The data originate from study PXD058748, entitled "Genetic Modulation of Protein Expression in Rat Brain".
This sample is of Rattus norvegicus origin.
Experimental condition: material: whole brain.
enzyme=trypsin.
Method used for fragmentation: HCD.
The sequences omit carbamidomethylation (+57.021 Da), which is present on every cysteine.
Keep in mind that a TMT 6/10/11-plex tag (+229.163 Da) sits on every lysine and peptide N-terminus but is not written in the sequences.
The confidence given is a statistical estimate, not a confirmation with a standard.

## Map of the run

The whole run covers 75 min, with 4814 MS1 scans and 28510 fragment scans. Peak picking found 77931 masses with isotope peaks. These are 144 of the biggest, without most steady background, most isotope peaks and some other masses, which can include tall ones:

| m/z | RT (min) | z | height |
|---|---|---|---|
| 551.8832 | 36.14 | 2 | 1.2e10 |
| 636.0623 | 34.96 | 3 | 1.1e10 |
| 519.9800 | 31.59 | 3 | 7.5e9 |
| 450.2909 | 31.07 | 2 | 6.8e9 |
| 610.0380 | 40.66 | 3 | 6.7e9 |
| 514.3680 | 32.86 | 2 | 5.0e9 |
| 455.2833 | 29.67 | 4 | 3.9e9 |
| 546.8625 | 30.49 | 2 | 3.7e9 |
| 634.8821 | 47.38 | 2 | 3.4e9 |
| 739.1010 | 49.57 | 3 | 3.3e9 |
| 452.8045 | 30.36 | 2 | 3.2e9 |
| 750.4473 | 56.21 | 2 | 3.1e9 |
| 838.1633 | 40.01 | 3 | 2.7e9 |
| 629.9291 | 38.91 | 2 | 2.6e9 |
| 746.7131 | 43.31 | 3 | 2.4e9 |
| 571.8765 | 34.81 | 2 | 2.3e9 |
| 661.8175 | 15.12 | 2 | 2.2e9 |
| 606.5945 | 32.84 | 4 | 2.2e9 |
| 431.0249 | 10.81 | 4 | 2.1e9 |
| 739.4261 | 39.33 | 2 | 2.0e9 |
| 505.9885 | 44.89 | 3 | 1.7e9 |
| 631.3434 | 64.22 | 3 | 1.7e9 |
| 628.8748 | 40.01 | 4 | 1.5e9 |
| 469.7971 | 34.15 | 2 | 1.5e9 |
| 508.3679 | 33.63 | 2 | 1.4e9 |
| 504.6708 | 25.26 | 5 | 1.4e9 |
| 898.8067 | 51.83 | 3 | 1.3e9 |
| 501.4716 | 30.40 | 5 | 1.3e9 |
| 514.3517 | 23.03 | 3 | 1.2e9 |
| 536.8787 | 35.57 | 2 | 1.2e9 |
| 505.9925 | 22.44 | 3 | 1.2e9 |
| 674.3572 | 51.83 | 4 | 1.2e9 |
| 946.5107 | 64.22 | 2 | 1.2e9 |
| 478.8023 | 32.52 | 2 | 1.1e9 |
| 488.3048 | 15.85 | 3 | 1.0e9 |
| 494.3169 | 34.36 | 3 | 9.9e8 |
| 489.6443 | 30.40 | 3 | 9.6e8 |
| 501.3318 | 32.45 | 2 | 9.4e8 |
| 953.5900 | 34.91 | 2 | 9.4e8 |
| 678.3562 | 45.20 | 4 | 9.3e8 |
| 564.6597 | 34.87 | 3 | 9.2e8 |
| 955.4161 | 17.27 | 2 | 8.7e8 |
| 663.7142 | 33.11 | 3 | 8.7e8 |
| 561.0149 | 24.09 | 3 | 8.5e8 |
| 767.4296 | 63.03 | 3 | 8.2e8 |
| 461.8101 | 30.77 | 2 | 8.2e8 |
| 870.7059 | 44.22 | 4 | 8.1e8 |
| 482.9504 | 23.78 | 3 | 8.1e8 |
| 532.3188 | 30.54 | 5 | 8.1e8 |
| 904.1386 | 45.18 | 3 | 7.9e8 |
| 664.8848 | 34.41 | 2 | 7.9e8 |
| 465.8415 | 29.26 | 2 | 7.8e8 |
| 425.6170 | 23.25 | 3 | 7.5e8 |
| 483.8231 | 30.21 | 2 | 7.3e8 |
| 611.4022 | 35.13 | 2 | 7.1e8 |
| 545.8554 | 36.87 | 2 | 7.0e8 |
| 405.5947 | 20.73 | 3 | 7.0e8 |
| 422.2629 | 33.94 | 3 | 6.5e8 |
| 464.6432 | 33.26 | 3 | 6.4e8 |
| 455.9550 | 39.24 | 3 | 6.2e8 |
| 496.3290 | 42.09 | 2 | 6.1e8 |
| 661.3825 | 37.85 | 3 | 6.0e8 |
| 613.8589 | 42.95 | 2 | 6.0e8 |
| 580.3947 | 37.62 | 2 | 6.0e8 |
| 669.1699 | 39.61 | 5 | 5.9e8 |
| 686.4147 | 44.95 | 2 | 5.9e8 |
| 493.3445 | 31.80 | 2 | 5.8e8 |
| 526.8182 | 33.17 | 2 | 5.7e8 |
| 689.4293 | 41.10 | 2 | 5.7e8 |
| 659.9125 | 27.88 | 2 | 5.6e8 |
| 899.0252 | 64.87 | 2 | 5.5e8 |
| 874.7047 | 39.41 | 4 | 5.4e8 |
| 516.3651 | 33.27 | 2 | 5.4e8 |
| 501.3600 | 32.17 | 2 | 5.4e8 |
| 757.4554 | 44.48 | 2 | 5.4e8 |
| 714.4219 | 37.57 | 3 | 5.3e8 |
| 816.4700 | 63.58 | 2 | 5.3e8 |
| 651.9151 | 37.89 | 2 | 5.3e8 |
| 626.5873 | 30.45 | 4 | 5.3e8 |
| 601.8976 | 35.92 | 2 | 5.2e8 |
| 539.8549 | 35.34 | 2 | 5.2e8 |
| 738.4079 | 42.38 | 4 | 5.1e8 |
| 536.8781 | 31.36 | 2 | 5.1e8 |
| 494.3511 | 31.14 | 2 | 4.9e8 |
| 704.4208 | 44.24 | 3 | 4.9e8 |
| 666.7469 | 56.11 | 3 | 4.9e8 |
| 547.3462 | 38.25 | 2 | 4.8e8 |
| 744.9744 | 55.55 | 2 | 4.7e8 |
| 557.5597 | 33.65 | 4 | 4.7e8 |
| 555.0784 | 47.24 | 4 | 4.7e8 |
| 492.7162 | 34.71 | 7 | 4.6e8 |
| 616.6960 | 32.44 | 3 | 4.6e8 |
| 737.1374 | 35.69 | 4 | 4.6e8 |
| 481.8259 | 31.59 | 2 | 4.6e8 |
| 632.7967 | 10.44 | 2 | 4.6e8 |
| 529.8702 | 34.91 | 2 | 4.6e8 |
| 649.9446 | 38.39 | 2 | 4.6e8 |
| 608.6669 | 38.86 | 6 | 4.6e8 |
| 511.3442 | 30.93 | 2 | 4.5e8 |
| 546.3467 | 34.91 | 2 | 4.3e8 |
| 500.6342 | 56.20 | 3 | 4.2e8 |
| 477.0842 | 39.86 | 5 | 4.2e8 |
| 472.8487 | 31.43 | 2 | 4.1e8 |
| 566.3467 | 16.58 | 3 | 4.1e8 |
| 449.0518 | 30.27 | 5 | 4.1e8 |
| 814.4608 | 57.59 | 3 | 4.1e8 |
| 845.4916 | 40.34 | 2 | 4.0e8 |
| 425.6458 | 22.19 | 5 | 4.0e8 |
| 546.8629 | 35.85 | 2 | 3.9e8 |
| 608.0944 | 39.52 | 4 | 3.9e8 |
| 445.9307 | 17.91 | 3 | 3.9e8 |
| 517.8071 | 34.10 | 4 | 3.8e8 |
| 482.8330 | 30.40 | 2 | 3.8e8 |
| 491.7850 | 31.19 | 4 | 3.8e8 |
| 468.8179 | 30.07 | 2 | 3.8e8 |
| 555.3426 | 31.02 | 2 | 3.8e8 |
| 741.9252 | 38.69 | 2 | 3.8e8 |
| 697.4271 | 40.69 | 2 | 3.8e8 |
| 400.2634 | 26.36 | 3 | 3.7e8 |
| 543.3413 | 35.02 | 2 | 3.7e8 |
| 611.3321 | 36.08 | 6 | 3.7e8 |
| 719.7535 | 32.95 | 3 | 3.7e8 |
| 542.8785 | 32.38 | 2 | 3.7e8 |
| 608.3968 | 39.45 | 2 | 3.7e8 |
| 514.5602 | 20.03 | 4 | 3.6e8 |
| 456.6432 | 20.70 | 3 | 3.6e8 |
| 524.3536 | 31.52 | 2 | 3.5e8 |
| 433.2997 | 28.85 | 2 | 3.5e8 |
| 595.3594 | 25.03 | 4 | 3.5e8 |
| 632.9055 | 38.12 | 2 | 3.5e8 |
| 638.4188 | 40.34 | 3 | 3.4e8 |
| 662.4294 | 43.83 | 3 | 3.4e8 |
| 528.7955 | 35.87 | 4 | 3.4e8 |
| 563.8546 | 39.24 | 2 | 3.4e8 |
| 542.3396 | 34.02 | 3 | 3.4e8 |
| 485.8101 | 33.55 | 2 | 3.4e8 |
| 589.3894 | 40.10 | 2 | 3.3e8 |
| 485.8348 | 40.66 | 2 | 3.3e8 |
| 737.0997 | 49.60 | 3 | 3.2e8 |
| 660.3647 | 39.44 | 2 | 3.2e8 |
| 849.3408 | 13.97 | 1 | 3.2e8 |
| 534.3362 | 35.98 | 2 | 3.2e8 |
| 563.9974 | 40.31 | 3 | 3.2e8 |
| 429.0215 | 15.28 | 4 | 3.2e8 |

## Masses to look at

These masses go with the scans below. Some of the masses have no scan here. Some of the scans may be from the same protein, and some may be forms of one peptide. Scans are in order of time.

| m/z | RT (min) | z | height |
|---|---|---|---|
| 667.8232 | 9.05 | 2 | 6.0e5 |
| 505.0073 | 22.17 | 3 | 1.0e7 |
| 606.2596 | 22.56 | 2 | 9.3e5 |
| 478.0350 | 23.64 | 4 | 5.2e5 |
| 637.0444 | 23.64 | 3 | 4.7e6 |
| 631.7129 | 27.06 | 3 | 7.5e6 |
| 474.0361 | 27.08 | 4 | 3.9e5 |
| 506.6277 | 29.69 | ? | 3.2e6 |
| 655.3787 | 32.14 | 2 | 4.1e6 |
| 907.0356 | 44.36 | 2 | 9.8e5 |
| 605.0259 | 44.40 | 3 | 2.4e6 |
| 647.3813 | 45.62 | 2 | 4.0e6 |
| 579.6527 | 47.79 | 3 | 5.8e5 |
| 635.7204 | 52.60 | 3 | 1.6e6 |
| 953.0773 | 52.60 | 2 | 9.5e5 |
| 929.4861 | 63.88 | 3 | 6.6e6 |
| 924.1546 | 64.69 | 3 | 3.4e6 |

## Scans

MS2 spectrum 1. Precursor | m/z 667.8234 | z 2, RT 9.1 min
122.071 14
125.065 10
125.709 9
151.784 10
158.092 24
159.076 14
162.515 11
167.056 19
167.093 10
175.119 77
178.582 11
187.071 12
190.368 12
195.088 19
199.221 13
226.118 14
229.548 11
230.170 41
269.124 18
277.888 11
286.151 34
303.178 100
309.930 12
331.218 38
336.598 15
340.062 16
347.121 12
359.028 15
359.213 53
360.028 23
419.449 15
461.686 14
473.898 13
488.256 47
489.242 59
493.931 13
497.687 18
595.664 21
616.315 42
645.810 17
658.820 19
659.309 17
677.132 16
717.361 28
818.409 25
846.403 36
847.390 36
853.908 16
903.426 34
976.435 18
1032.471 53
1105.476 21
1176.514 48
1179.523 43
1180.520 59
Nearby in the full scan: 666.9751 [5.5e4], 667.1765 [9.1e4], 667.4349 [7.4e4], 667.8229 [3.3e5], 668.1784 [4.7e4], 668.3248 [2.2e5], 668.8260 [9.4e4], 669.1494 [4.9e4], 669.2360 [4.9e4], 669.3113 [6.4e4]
Fragment assignments:
ion	m/z
y1 +R	175.119
y2 +Q	303.178
y4 +GE	489.242
y7 +QTE	847.390
y8 +E	976.435
b1 +E	359.213
b2 +E	488.256
b3 +Q	616.315
b4 +T	717.361
b5 +E	846.403
b6 +G	903.426
b7 +E	1032.471
y1-NH3	158.092
y2-NH3	286.151
a1	331.218
a5	818.409
precursor-H2O(2+)	658.820
precursor-NH3(2+)	659.309
internal EG-CO	159.076
internal EG	187.071
cleaved tag	230.170
Ranked matches:
  EEQTEGEQR - confident

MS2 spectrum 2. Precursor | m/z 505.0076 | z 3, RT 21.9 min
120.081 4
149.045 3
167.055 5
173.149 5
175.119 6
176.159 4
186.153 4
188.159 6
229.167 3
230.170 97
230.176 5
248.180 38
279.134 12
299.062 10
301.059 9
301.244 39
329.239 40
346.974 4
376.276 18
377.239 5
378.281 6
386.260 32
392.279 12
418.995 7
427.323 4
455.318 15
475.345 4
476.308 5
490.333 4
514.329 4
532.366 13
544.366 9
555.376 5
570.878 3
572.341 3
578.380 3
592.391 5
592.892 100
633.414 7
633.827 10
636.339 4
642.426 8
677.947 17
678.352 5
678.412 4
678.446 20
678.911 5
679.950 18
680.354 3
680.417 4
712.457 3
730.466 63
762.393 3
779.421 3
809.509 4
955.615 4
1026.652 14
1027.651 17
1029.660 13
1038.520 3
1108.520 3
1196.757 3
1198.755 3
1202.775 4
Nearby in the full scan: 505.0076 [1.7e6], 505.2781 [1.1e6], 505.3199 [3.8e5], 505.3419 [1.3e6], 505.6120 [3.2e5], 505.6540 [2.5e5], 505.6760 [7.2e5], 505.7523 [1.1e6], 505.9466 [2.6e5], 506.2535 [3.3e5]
Fragment assignments:
ion	m/z
y1 +K	376.276
y2 +V	475.345
y3 +G	532.366
y4 +T	633.414
y5 +P	730.466
y6(2+) +K	544.366
y7(2+) +P	592.892
b1 +V	329.239
b3(2+) +PK	392.279
y5-H2O	712.457
a1	301.244
internal PKPTGV	809.509
cleaved tag	230.170
Ranked matches:
  VPKPTGVK - confident

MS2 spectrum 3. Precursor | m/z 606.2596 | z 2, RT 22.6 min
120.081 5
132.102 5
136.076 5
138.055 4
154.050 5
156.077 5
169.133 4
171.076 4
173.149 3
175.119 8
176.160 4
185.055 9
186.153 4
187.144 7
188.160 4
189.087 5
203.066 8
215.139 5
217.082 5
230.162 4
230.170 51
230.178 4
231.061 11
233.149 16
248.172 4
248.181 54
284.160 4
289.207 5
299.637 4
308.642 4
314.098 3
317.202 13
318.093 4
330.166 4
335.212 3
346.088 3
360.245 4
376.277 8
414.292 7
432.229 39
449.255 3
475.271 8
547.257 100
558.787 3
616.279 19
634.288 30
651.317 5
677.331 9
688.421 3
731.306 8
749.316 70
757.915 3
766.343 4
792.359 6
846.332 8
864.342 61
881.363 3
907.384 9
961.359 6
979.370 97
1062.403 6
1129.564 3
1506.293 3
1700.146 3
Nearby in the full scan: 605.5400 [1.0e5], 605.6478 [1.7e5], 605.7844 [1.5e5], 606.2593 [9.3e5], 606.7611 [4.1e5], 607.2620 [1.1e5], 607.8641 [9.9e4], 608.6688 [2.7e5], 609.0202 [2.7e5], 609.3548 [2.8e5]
Fragment assignments:
ion	m/z
y1 +L	132.102
y2 +T	233.149
b1 +S	317.202
b2 +D	432.229
b3 +D	547.257
b4 +S	634.288
b5 +D	749.316
b6 +D	864.342
b7 +D	979.370
y2-H2O	215.139
y3-H2O	330.166
b4-H2O	616.279
b5-H2O	731.306
b6-H2O	846.332
b7-H2O	961.359
b8-H2O	1062.403
a1	289.207
internal DS-H2O	185.055
internal DT-CO	189.087
internal DS	203.066
internal DT	217.082
internal DD	231.061
internal DDS	318.093
internal DDD	346.088
cleaved tag	230.170
Ranked matches:
  SDDSDDDTL - confident

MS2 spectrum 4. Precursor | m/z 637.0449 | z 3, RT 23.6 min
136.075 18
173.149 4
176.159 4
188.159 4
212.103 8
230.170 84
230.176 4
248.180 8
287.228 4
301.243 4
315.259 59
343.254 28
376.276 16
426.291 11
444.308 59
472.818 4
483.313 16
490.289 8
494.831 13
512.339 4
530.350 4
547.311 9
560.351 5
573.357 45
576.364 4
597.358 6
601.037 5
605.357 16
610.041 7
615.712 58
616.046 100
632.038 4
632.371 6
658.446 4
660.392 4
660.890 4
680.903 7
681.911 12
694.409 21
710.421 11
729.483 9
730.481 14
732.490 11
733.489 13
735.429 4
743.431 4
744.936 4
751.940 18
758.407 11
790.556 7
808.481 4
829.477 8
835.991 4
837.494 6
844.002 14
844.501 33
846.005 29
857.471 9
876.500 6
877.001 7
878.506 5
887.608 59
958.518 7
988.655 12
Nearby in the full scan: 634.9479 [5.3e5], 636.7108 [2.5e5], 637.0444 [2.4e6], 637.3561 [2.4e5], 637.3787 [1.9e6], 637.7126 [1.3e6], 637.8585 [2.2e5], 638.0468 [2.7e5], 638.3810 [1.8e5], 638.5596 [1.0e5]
Fragment assignments:
ion	m/z
y1 +K	376.276
y3 +GK	790.556
y4 +P	887.608
y4(2+)	444.308
y5 +T	988.655
y5(2+)	494.831
y6(2+) +Y	576.364
y8(2+) +PN	681.911
y9(2+) +G	710.421
b1 +I	343.254
b2 +M[+15.9949]	490.289
b3 +G	547.311
b5 +PN	758.407
b2-CH4SO	426.291
b3-CH4SO	483.313
b5-CH4SO	694.409
b6-CH4SO	857.471
b7-CH4SO	958.518
a1	315.259
precursor-CH4SO(3+)	615.712
internal PGK	512.339
imm. Y	136.075
cleaved tag	230.170
precursor-CH4SO(3+) isotope	616.046
Ranked matches:
  IM[+15.9949]GPNYTPGKK - confident

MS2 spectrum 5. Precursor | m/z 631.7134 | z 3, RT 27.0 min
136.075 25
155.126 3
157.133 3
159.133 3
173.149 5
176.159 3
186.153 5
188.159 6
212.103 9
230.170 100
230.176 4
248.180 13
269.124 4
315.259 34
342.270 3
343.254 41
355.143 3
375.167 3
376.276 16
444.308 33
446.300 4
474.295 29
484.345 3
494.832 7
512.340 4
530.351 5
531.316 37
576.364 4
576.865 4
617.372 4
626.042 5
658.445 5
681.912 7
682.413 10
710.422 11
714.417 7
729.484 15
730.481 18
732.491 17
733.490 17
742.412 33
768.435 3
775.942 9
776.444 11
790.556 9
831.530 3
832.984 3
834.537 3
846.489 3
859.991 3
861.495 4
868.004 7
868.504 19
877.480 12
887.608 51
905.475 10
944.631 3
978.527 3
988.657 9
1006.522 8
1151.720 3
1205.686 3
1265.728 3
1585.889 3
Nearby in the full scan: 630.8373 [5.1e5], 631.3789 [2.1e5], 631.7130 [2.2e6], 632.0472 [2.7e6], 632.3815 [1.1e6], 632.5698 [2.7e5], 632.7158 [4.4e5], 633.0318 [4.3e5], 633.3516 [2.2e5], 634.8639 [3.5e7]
Compared with scan 4, this peptide measures about 15.99 Da lighter. Shared peaks include scan 4's y3, y4, y4(2+), y5, y5(2+), y6(2+), y8(2+) and y9(2+). Shifted by that mass: scan 4's b2 to 474.295, b3 to 531.316, b5 to 742.412.
Fragment assignments:
ion	m/z
y1 +K	376.276
y3 +GK	790.556
y4 +P	887.608
y4(2+)	444.308
y5 +T	988.657
y5(2+)	494.832
y6 +Y	1151.720
y6(2+)	576.364
y8(2+) +PN	681.912
y9(2+) +G	710.422
y10(2+) +M	775.942
b1 +I	343.254
b2 +M	474.295
b3 +G	531.316
b5 +PN	742.412
b6 +Y	905.475
b7 +T	1006.522
a1	315.259
a2	446.300
a5	714.417
a6	877.480
a7	978.527
precursor-NH3(3+)	626.042
internal PN	212.103
internal GPN	269.124
internal PNY	375.167
internal PGK	512.340
imm. Y	136.075
cleaved tag	230.170
y6(2+) isotope	576.865
y8(2+) isotope	682.413
y10(2+) isotope	776.444
Ranked matches:
  IMGPNYTPGKK - confident

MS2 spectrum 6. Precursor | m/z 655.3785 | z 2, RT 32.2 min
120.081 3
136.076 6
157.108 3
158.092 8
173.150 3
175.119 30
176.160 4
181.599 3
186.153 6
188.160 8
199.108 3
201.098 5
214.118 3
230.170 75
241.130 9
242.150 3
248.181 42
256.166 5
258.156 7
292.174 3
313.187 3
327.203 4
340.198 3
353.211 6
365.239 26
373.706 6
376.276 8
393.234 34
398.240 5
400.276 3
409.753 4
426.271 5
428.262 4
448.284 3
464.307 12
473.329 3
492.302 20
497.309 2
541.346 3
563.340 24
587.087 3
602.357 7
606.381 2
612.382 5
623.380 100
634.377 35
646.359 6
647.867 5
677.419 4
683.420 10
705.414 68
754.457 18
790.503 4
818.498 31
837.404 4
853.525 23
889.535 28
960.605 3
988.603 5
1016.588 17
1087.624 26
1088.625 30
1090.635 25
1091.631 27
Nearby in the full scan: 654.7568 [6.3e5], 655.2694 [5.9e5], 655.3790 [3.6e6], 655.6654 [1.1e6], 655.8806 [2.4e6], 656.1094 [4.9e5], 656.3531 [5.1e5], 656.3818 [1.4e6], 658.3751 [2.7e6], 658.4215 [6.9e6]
Fragment assignments:
ion	m/z
y1 +R	175.119
b1 +Y	393.234
b2 +V	492.302
b3 +A	563.340
b4 +A	634.377
b5 +A	705.414
b6 +L	818.498
b7 +A	889.535
b8 +V	988.603
y1-H2O	157.108
y1-NH3	158.092
y2-CH4SO	258.156
y4-CH4SO	428.262
y5-CH4SO	541.346
y6-CH4SO	612.382
y7-CH4SO	683.420
y8-CH4SO	754.457
y9-CH4SO	853.525
a1	365.239
a2	464.307
a4	606.381
a5	677.419
a6	790.503
a8	960.605
precursor-CH4SO(2+)	623.380
internal AAA	214.118
internal VAA	242.150
internal AAL	256.166
internal VAAA	313.187
internal AAAL	327.203
imm. Y	136.076
cleaved tag	230.170
Ranked matches:
  YVAAALAVM[+15.9949]R - confident

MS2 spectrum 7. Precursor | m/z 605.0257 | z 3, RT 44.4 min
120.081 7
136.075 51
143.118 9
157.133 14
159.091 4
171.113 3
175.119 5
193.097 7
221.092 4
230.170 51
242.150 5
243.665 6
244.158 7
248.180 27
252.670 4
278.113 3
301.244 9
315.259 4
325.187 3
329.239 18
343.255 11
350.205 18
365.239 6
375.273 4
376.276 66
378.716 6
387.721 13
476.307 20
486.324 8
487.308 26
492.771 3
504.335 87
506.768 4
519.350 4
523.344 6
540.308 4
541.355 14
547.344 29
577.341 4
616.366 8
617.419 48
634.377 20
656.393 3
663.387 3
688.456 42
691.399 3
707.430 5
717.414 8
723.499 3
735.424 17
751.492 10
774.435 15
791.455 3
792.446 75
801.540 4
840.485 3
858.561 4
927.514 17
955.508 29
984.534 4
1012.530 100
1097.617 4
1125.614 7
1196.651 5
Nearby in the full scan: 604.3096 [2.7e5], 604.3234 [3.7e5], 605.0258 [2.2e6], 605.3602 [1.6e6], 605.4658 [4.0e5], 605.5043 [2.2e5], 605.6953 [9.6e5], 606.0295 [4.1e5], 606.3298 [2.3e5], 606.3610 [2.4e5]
Fragment assignments:
ion	m/z
y1 +K	376.276
y2 +Q	504.335
y2(2+)	252.670
y3 +I	617.419
y4 +A	688.456
y5 +I	801.540
y6 +G	858.561
b1 +V	329.239
b2 +F	476.307
b3 +A	547.344
b4 +S	634.377
b5 +T	735.424
b6 +G	792.446
b7 +Y	955.508
b8 +G	1012.530
b9 +I	1125.614
b10 +A	1196.651
y2-H2O	486.324
y2-NH3	487.308
y2-NH3(2+)	244.158
b4-H2O	616.366
b5-H2O	717.414
b6-H2O	774.435
a1	301.244
a3	519.350
a5	707.430
a7	927.514
a8	984.534
a9	1097.617
internal GI-CO	143.118
internal GI	171.113
internal GY-CO	193.097
internal GY	221.092
internal IQ	242.150
internal GYG	278.113
imm. F	120.081
imm. Y	136.075
cleaved tag	230.170
Ranked matches:
  VFASTGYGIAIQK - confident

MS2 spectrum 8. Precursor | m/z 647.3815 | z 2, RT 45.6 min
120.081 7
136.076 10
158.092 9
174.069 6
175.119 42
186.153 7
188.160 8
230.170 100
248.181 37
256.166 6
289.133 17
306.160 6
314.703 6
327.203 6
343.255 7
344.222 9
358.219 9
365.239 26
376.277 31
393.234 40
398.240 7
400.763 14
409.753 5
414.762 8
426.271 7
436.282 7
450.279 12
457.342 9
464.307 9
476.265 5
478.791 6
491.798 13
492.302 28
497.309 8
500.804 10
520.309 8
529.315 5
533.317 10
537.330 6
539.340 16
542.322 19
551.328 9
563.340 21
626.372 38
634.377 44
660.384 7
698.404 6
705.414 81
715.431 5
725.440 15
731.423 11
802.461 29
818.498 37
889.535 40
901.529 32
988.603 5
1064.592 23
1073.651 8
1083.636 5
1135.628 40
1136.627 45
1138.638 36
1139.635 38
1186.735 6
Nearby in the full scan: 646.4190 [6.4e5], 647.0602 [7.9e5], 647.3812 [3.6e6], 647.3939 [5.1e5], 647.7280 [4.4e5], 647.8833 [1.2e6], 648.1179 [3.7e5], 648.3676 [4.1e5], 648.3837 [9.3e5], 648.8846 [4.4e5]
Relative to scan 6, the neutral mass is about 15.99 Da lighter. Shared peaks include scan 6's b2, b3, b4, b5, b6, b7, b8 and y1.
Fragment assignments:
ion	m/z
y1 +R	175.119
y2 +M	306.160
y4 +AV	476.265
y6 +AL	660.384
y7 +A	731.423
y8 +A	802.461
y9 +V	901.529
b1 +Y	393.234
b2 +V	492.302
b3 +A	563.340
b4 +A	634.377
b5 +A	705.414
b6 +L	818.498
b7 +A	889.535
b8 +V	988.603
y1-NH3	158.092
y2-NH3	289.133
a1	365.239
a2	464.307
internal AAL	256.166
internal AAAL	327.203
imm. Y	136.076
cleaved tag	230.170
Ranked matches:
  YVAAALAVMR - confident

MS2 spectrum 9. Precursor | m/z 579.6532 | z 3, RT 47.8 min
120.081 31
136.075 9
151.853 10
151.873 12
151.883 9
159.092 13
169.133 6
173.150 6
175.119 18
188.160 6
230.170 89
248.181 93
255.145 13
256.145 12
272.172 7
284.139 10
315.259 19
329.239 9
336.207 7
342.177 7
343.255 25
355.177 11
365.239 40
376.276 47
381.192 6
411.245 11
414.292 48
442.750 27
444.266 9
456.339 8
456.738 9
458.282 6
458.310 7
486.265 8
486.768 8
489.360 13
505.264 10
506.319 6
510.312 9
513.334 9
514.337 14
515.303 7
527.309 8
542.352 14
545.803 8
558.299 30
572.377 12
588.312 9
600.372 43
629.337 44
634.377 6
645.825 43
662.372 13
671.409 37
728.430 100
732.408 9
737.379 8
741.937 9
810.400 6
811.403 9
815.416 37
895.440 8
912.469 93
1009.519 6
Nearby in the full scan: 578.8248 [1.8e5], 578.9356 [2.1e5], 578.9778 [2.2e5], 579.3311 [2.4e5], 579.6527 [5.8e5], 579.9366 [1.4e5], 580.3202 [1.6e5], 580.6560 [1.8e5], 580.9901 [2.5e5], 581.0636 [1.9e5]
Fragment assignments:
ion	m/z
y1 +R	175.119
y2 +P	272.172
y5 +AQS	558.299
y6 +A	629.337
y7 +W	815.416
y8 +P	912.469
y8(2+)	456.738
y9 +P	1009.519
y9(2+)	505.264
b1 +L	343.255
b2 +A	414.292
b3 +W	600.372
b4 +A	671.409
b5 +G	728.430
y2-NH3	255.145
y3-NH3	342.177
y8-NH3	895.440
a1	315.259
a3	572.377
internal PW-CO	256.145
internal PW	284.139
internal PWA	355.177
internal PPW	381.192
imm. W	159.092
cleaved tag	230.170
Ranked matches:
  LAWAGPPWAAQSPR - confident

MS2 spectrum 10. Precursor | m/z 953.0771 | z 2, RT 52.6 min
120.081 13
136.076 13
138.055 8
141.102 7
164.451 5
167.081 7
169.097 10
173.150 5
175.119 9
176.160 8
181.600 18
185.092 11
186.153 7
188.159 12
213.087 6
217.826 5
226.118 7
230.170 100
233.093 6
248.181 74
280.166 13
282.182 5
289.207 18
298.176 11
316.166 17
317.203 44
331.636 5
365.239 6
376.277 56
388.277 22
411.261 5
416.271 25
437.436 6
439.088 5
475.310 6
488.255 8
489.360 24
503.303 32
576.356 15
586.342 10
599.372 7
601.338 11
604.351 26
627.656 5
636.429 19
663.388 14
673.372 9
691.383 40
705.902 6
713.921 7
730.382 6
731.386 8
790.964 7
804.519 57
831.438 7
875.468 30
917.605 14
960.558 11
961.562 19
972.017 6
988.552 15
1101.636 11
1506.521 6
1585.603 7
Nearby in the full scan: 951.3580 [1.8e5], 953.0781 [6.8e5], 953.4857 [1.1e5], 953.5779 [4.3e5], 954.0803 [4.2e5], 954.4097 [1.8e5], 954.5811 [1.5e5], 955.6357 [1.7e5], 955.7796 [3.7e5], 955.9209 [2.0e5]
Fragment assignments:
ion	m/z
y1 +K	376.277
y2 +L	489.360
y3 +F	636.429
y5 +PA	804.519
y6 +L	917.605
b1 +S	317.203
b2 +V	416.271
b3 +S	503.303
b4 +T	604.351
b5 +S	691.383
b7 +PS	875.468
b8 +I	988.552
b9 +L	1101.636
y9-NH3(2+)	599.372
b4-H2O	586.342
b5-H2O	673.372
a1	289.207
a2	388.277
a3	475.310
a4	576.356
a5	663.388
a8	960.558
internal PA-CO	141.102
internal SP-H2O	167.081
internal PA	169.097
internal SP	185.092
internal PSI-H2O	280.166
internal LPA	282.182
internal PSI	298.176
internal PAF	316.166
internal PSIL	411.261
imm. F	120.081
cleaved tag	230.170
Ranked matches:
  SVSTSPSILPAFLK - confident

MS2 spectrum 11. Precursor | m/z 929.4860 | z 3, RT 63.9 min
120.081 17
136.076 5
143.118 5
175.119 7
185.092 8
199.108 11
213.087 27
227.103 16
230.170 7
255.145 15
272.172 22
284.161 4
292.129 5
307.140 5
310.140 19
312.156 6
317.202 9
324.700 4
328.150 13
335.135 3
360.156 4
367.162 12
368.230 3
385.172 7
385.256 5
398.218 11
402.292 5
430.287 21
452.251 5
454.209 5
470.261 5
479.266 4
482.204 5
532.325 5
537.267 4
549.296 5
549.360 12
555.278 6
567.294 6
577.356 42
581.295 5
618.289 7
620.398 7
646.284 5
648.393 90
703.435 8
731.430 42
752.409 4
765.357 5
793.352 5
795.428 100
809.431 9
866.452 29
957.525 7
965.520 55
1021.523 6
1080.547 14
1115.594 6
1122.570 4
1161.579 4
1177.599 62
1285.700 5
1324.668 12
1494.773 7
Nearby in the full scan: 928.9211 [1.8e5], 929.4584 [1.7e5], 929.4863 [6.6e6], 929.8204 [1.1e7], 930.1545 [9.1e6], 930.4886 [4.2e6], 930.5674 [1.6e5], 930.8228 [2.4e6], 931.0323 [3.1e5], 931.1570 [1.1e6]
Fragment assignments:
ion	m/z
y1 +R	175.119
y2 +P	272.172
y3 +L	385.256
y4 +F	532.325
y6 +GY	752.409
y7 +G	809.431
y8 +G	866.452
y9 +V	965.520
y10 +D	1080.547
y11 +P	1177.599
y12 +F	1324.668
y14 +GL	1494.773
b1 +S	317.202
b2 +L	430.287
b3 +F	577.356
b4 +A	648.393
b5 +M[+15.9949]	795.428
b7 +PE	1021.523
b8 +T	1122.570
y2-NH3	255.145
y3-NH3	368.230
b5-CH4SO	731.430
b7-CH4SO	957.525
b9-CH4SO	1115.594
b9-H2O	1161.579
b11-CH4SO	1285.700
a2	402.292
a3	549.360
a4	620.398
internal PD-CO	185.092
internal PE-CO	199.108
internal PD	213.087
internal PE	227.103
internal PET-H2O	310.140
internal PDV	312.156
internal PET	328.150
internal GGGY	335.135
internal FPD	360.156
internal PETG	385.172
internal PETGIG	555.278
imm. F	120.081
imm. Y	136.076
cleaved tag	230.170
Ranked matches:
  SLFAM[+15.9949]PETGIGLFPDVGGGYFLPR - confident

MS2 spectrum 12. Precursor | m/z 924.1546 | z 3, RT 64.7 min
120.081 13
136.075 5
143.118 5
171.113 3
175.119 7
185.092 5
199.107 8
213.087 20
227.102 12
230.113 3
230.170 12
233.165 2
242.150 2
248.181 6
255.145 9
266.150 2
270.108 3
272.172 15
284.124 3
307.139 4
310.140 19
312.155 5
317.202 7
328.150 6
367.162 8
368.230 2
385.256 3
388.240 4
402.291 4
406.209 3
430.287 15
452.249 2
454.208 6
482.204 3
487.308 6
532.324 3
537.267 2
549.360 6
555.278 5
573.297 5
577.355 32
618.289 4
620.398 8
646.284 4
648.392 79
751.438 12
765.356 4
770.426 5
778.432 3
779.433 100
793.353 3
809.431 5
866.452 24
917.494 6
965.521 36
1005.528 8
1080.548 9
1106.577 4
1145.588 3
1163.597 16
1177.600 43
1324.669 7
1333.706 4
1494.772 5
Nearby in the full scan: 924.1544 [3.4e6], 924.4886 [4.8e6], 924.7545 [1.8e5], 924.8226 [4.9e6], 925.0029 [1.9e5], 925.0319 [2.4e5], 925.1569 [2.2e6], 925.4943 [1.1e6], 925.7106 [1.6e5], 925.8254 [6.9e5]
Relative to scan 11, the neutral mass is about 15.99 Da lighter. The peaks in common include scan 11's y4, y7, y8, y9, y10, y11, y12 and y14. Moved by the same mass: scan 11's b5 to 779.433, b7 to 1005.528, b8 to 1106.577.
Fragment assignments:
ion	m/z
y1 +R	175.119
y2 +P	272.172
y3 +L	385.256
y4 +F	532.324
y7 +GGY	809.431
y8 +G	866.452
y9 +V	965.521
y10 +D	1080.548
y11 +P	1177.600
y12 +F	1324.669
y14 +GL	1494.772
b1 +S	317.202
b2 +L	430.287
b3 +F	577.355
b4 +A	648.392
b5 +M	779.433
b7 +PE	1005.528
b8 +T	1106.577
b9 +G	1163.597
b11 +IG	1333.706
y2-NH3	255.145
y3-NH3	368.230
b9-H2O	1145.588
a2	402.291
a3	549.360
a4	620.398
a5	751.438
internal GI-CO	143.118
internal GI	171.113
internal PD-CO	185.092
internal PE-CO	199.107
internal PD	213.087
internal PE	227.102
internal PET-H2O	310.140
internal PDV	312.155
internal PET	328.150
internal PETGIG	555.278
imm. F	120.081
imm. Y	136.075
cleaved tag	230.170
Ranked matches:
  SLFAMPETGIGLFPDVGGGYFLPR - confident

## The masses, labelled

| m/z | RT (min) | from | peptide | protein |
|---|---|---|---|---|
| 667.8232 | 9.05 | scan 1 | EEQTEGEQR | Ralgdsl3 |
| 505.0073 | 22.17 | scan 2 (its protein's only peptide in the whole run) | VPKPTGVK | Cdc42bpb (rests on one peptide) |
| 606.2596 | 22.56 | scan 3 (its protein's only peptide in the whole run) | SDDSDDDTL | Slc35a5 (rests on one peptide) |
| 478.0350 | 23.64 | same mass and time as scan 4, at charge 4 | IM[+15.9949]GPNYTPGKK | Eef2 |
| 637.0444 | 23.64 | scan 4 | IM[+15.9949]GPNYTPGKK | Eef2 |
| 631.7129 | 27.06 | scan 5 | IMGPNYTPGKK | Eef2 |
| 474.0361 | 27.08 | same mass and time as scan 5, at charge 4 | IMGPNYTPGKK | Eef2 |
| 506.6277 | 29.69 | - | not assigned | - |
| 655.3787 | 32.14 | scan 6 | YVAAALAVM[+15.9949]R | Arhgef9 |
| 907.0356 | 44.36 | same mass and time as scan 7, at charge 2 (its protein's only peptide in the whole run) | VFASTGYGIAIQK | Grin2b (rests on one peptide) |
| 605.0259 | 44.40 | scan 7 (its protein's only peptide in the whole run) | VFASTGYGIAIQK | Grin2b (rests on one peptide) |
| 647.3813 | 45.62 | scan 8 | YVAAALAVMR | Arhgef9 |
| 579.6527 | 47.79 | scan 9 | LAWAGPPWAAQSPR | Ralgdsl3 |
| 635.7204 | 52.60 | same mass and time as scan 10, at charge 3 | SVSTSPSILPAFLK | Gprin3 |
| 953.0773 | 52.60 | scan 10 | SVSTSPSILPAFLK | Gprin3 |
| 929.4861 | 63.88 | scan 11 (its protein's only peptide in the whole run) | SLFAM[+15.9949]PETGIGLFPDVGGGYFLPR | Hibch (rests on one peptide) |
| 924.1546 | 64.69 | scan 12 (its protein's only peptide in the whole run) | SLFAMPETGIGLFPDVGGGYFLPR | Hibch (rests on one peptide) |

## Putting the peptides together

- Scans 1 and 9: 2 peptides of Ral guanine nucleotide dissociation stimulator like 3 (Ralgdsl3, A0ABK0LCF5). These scans cover residues 251-273 of its 760 residues.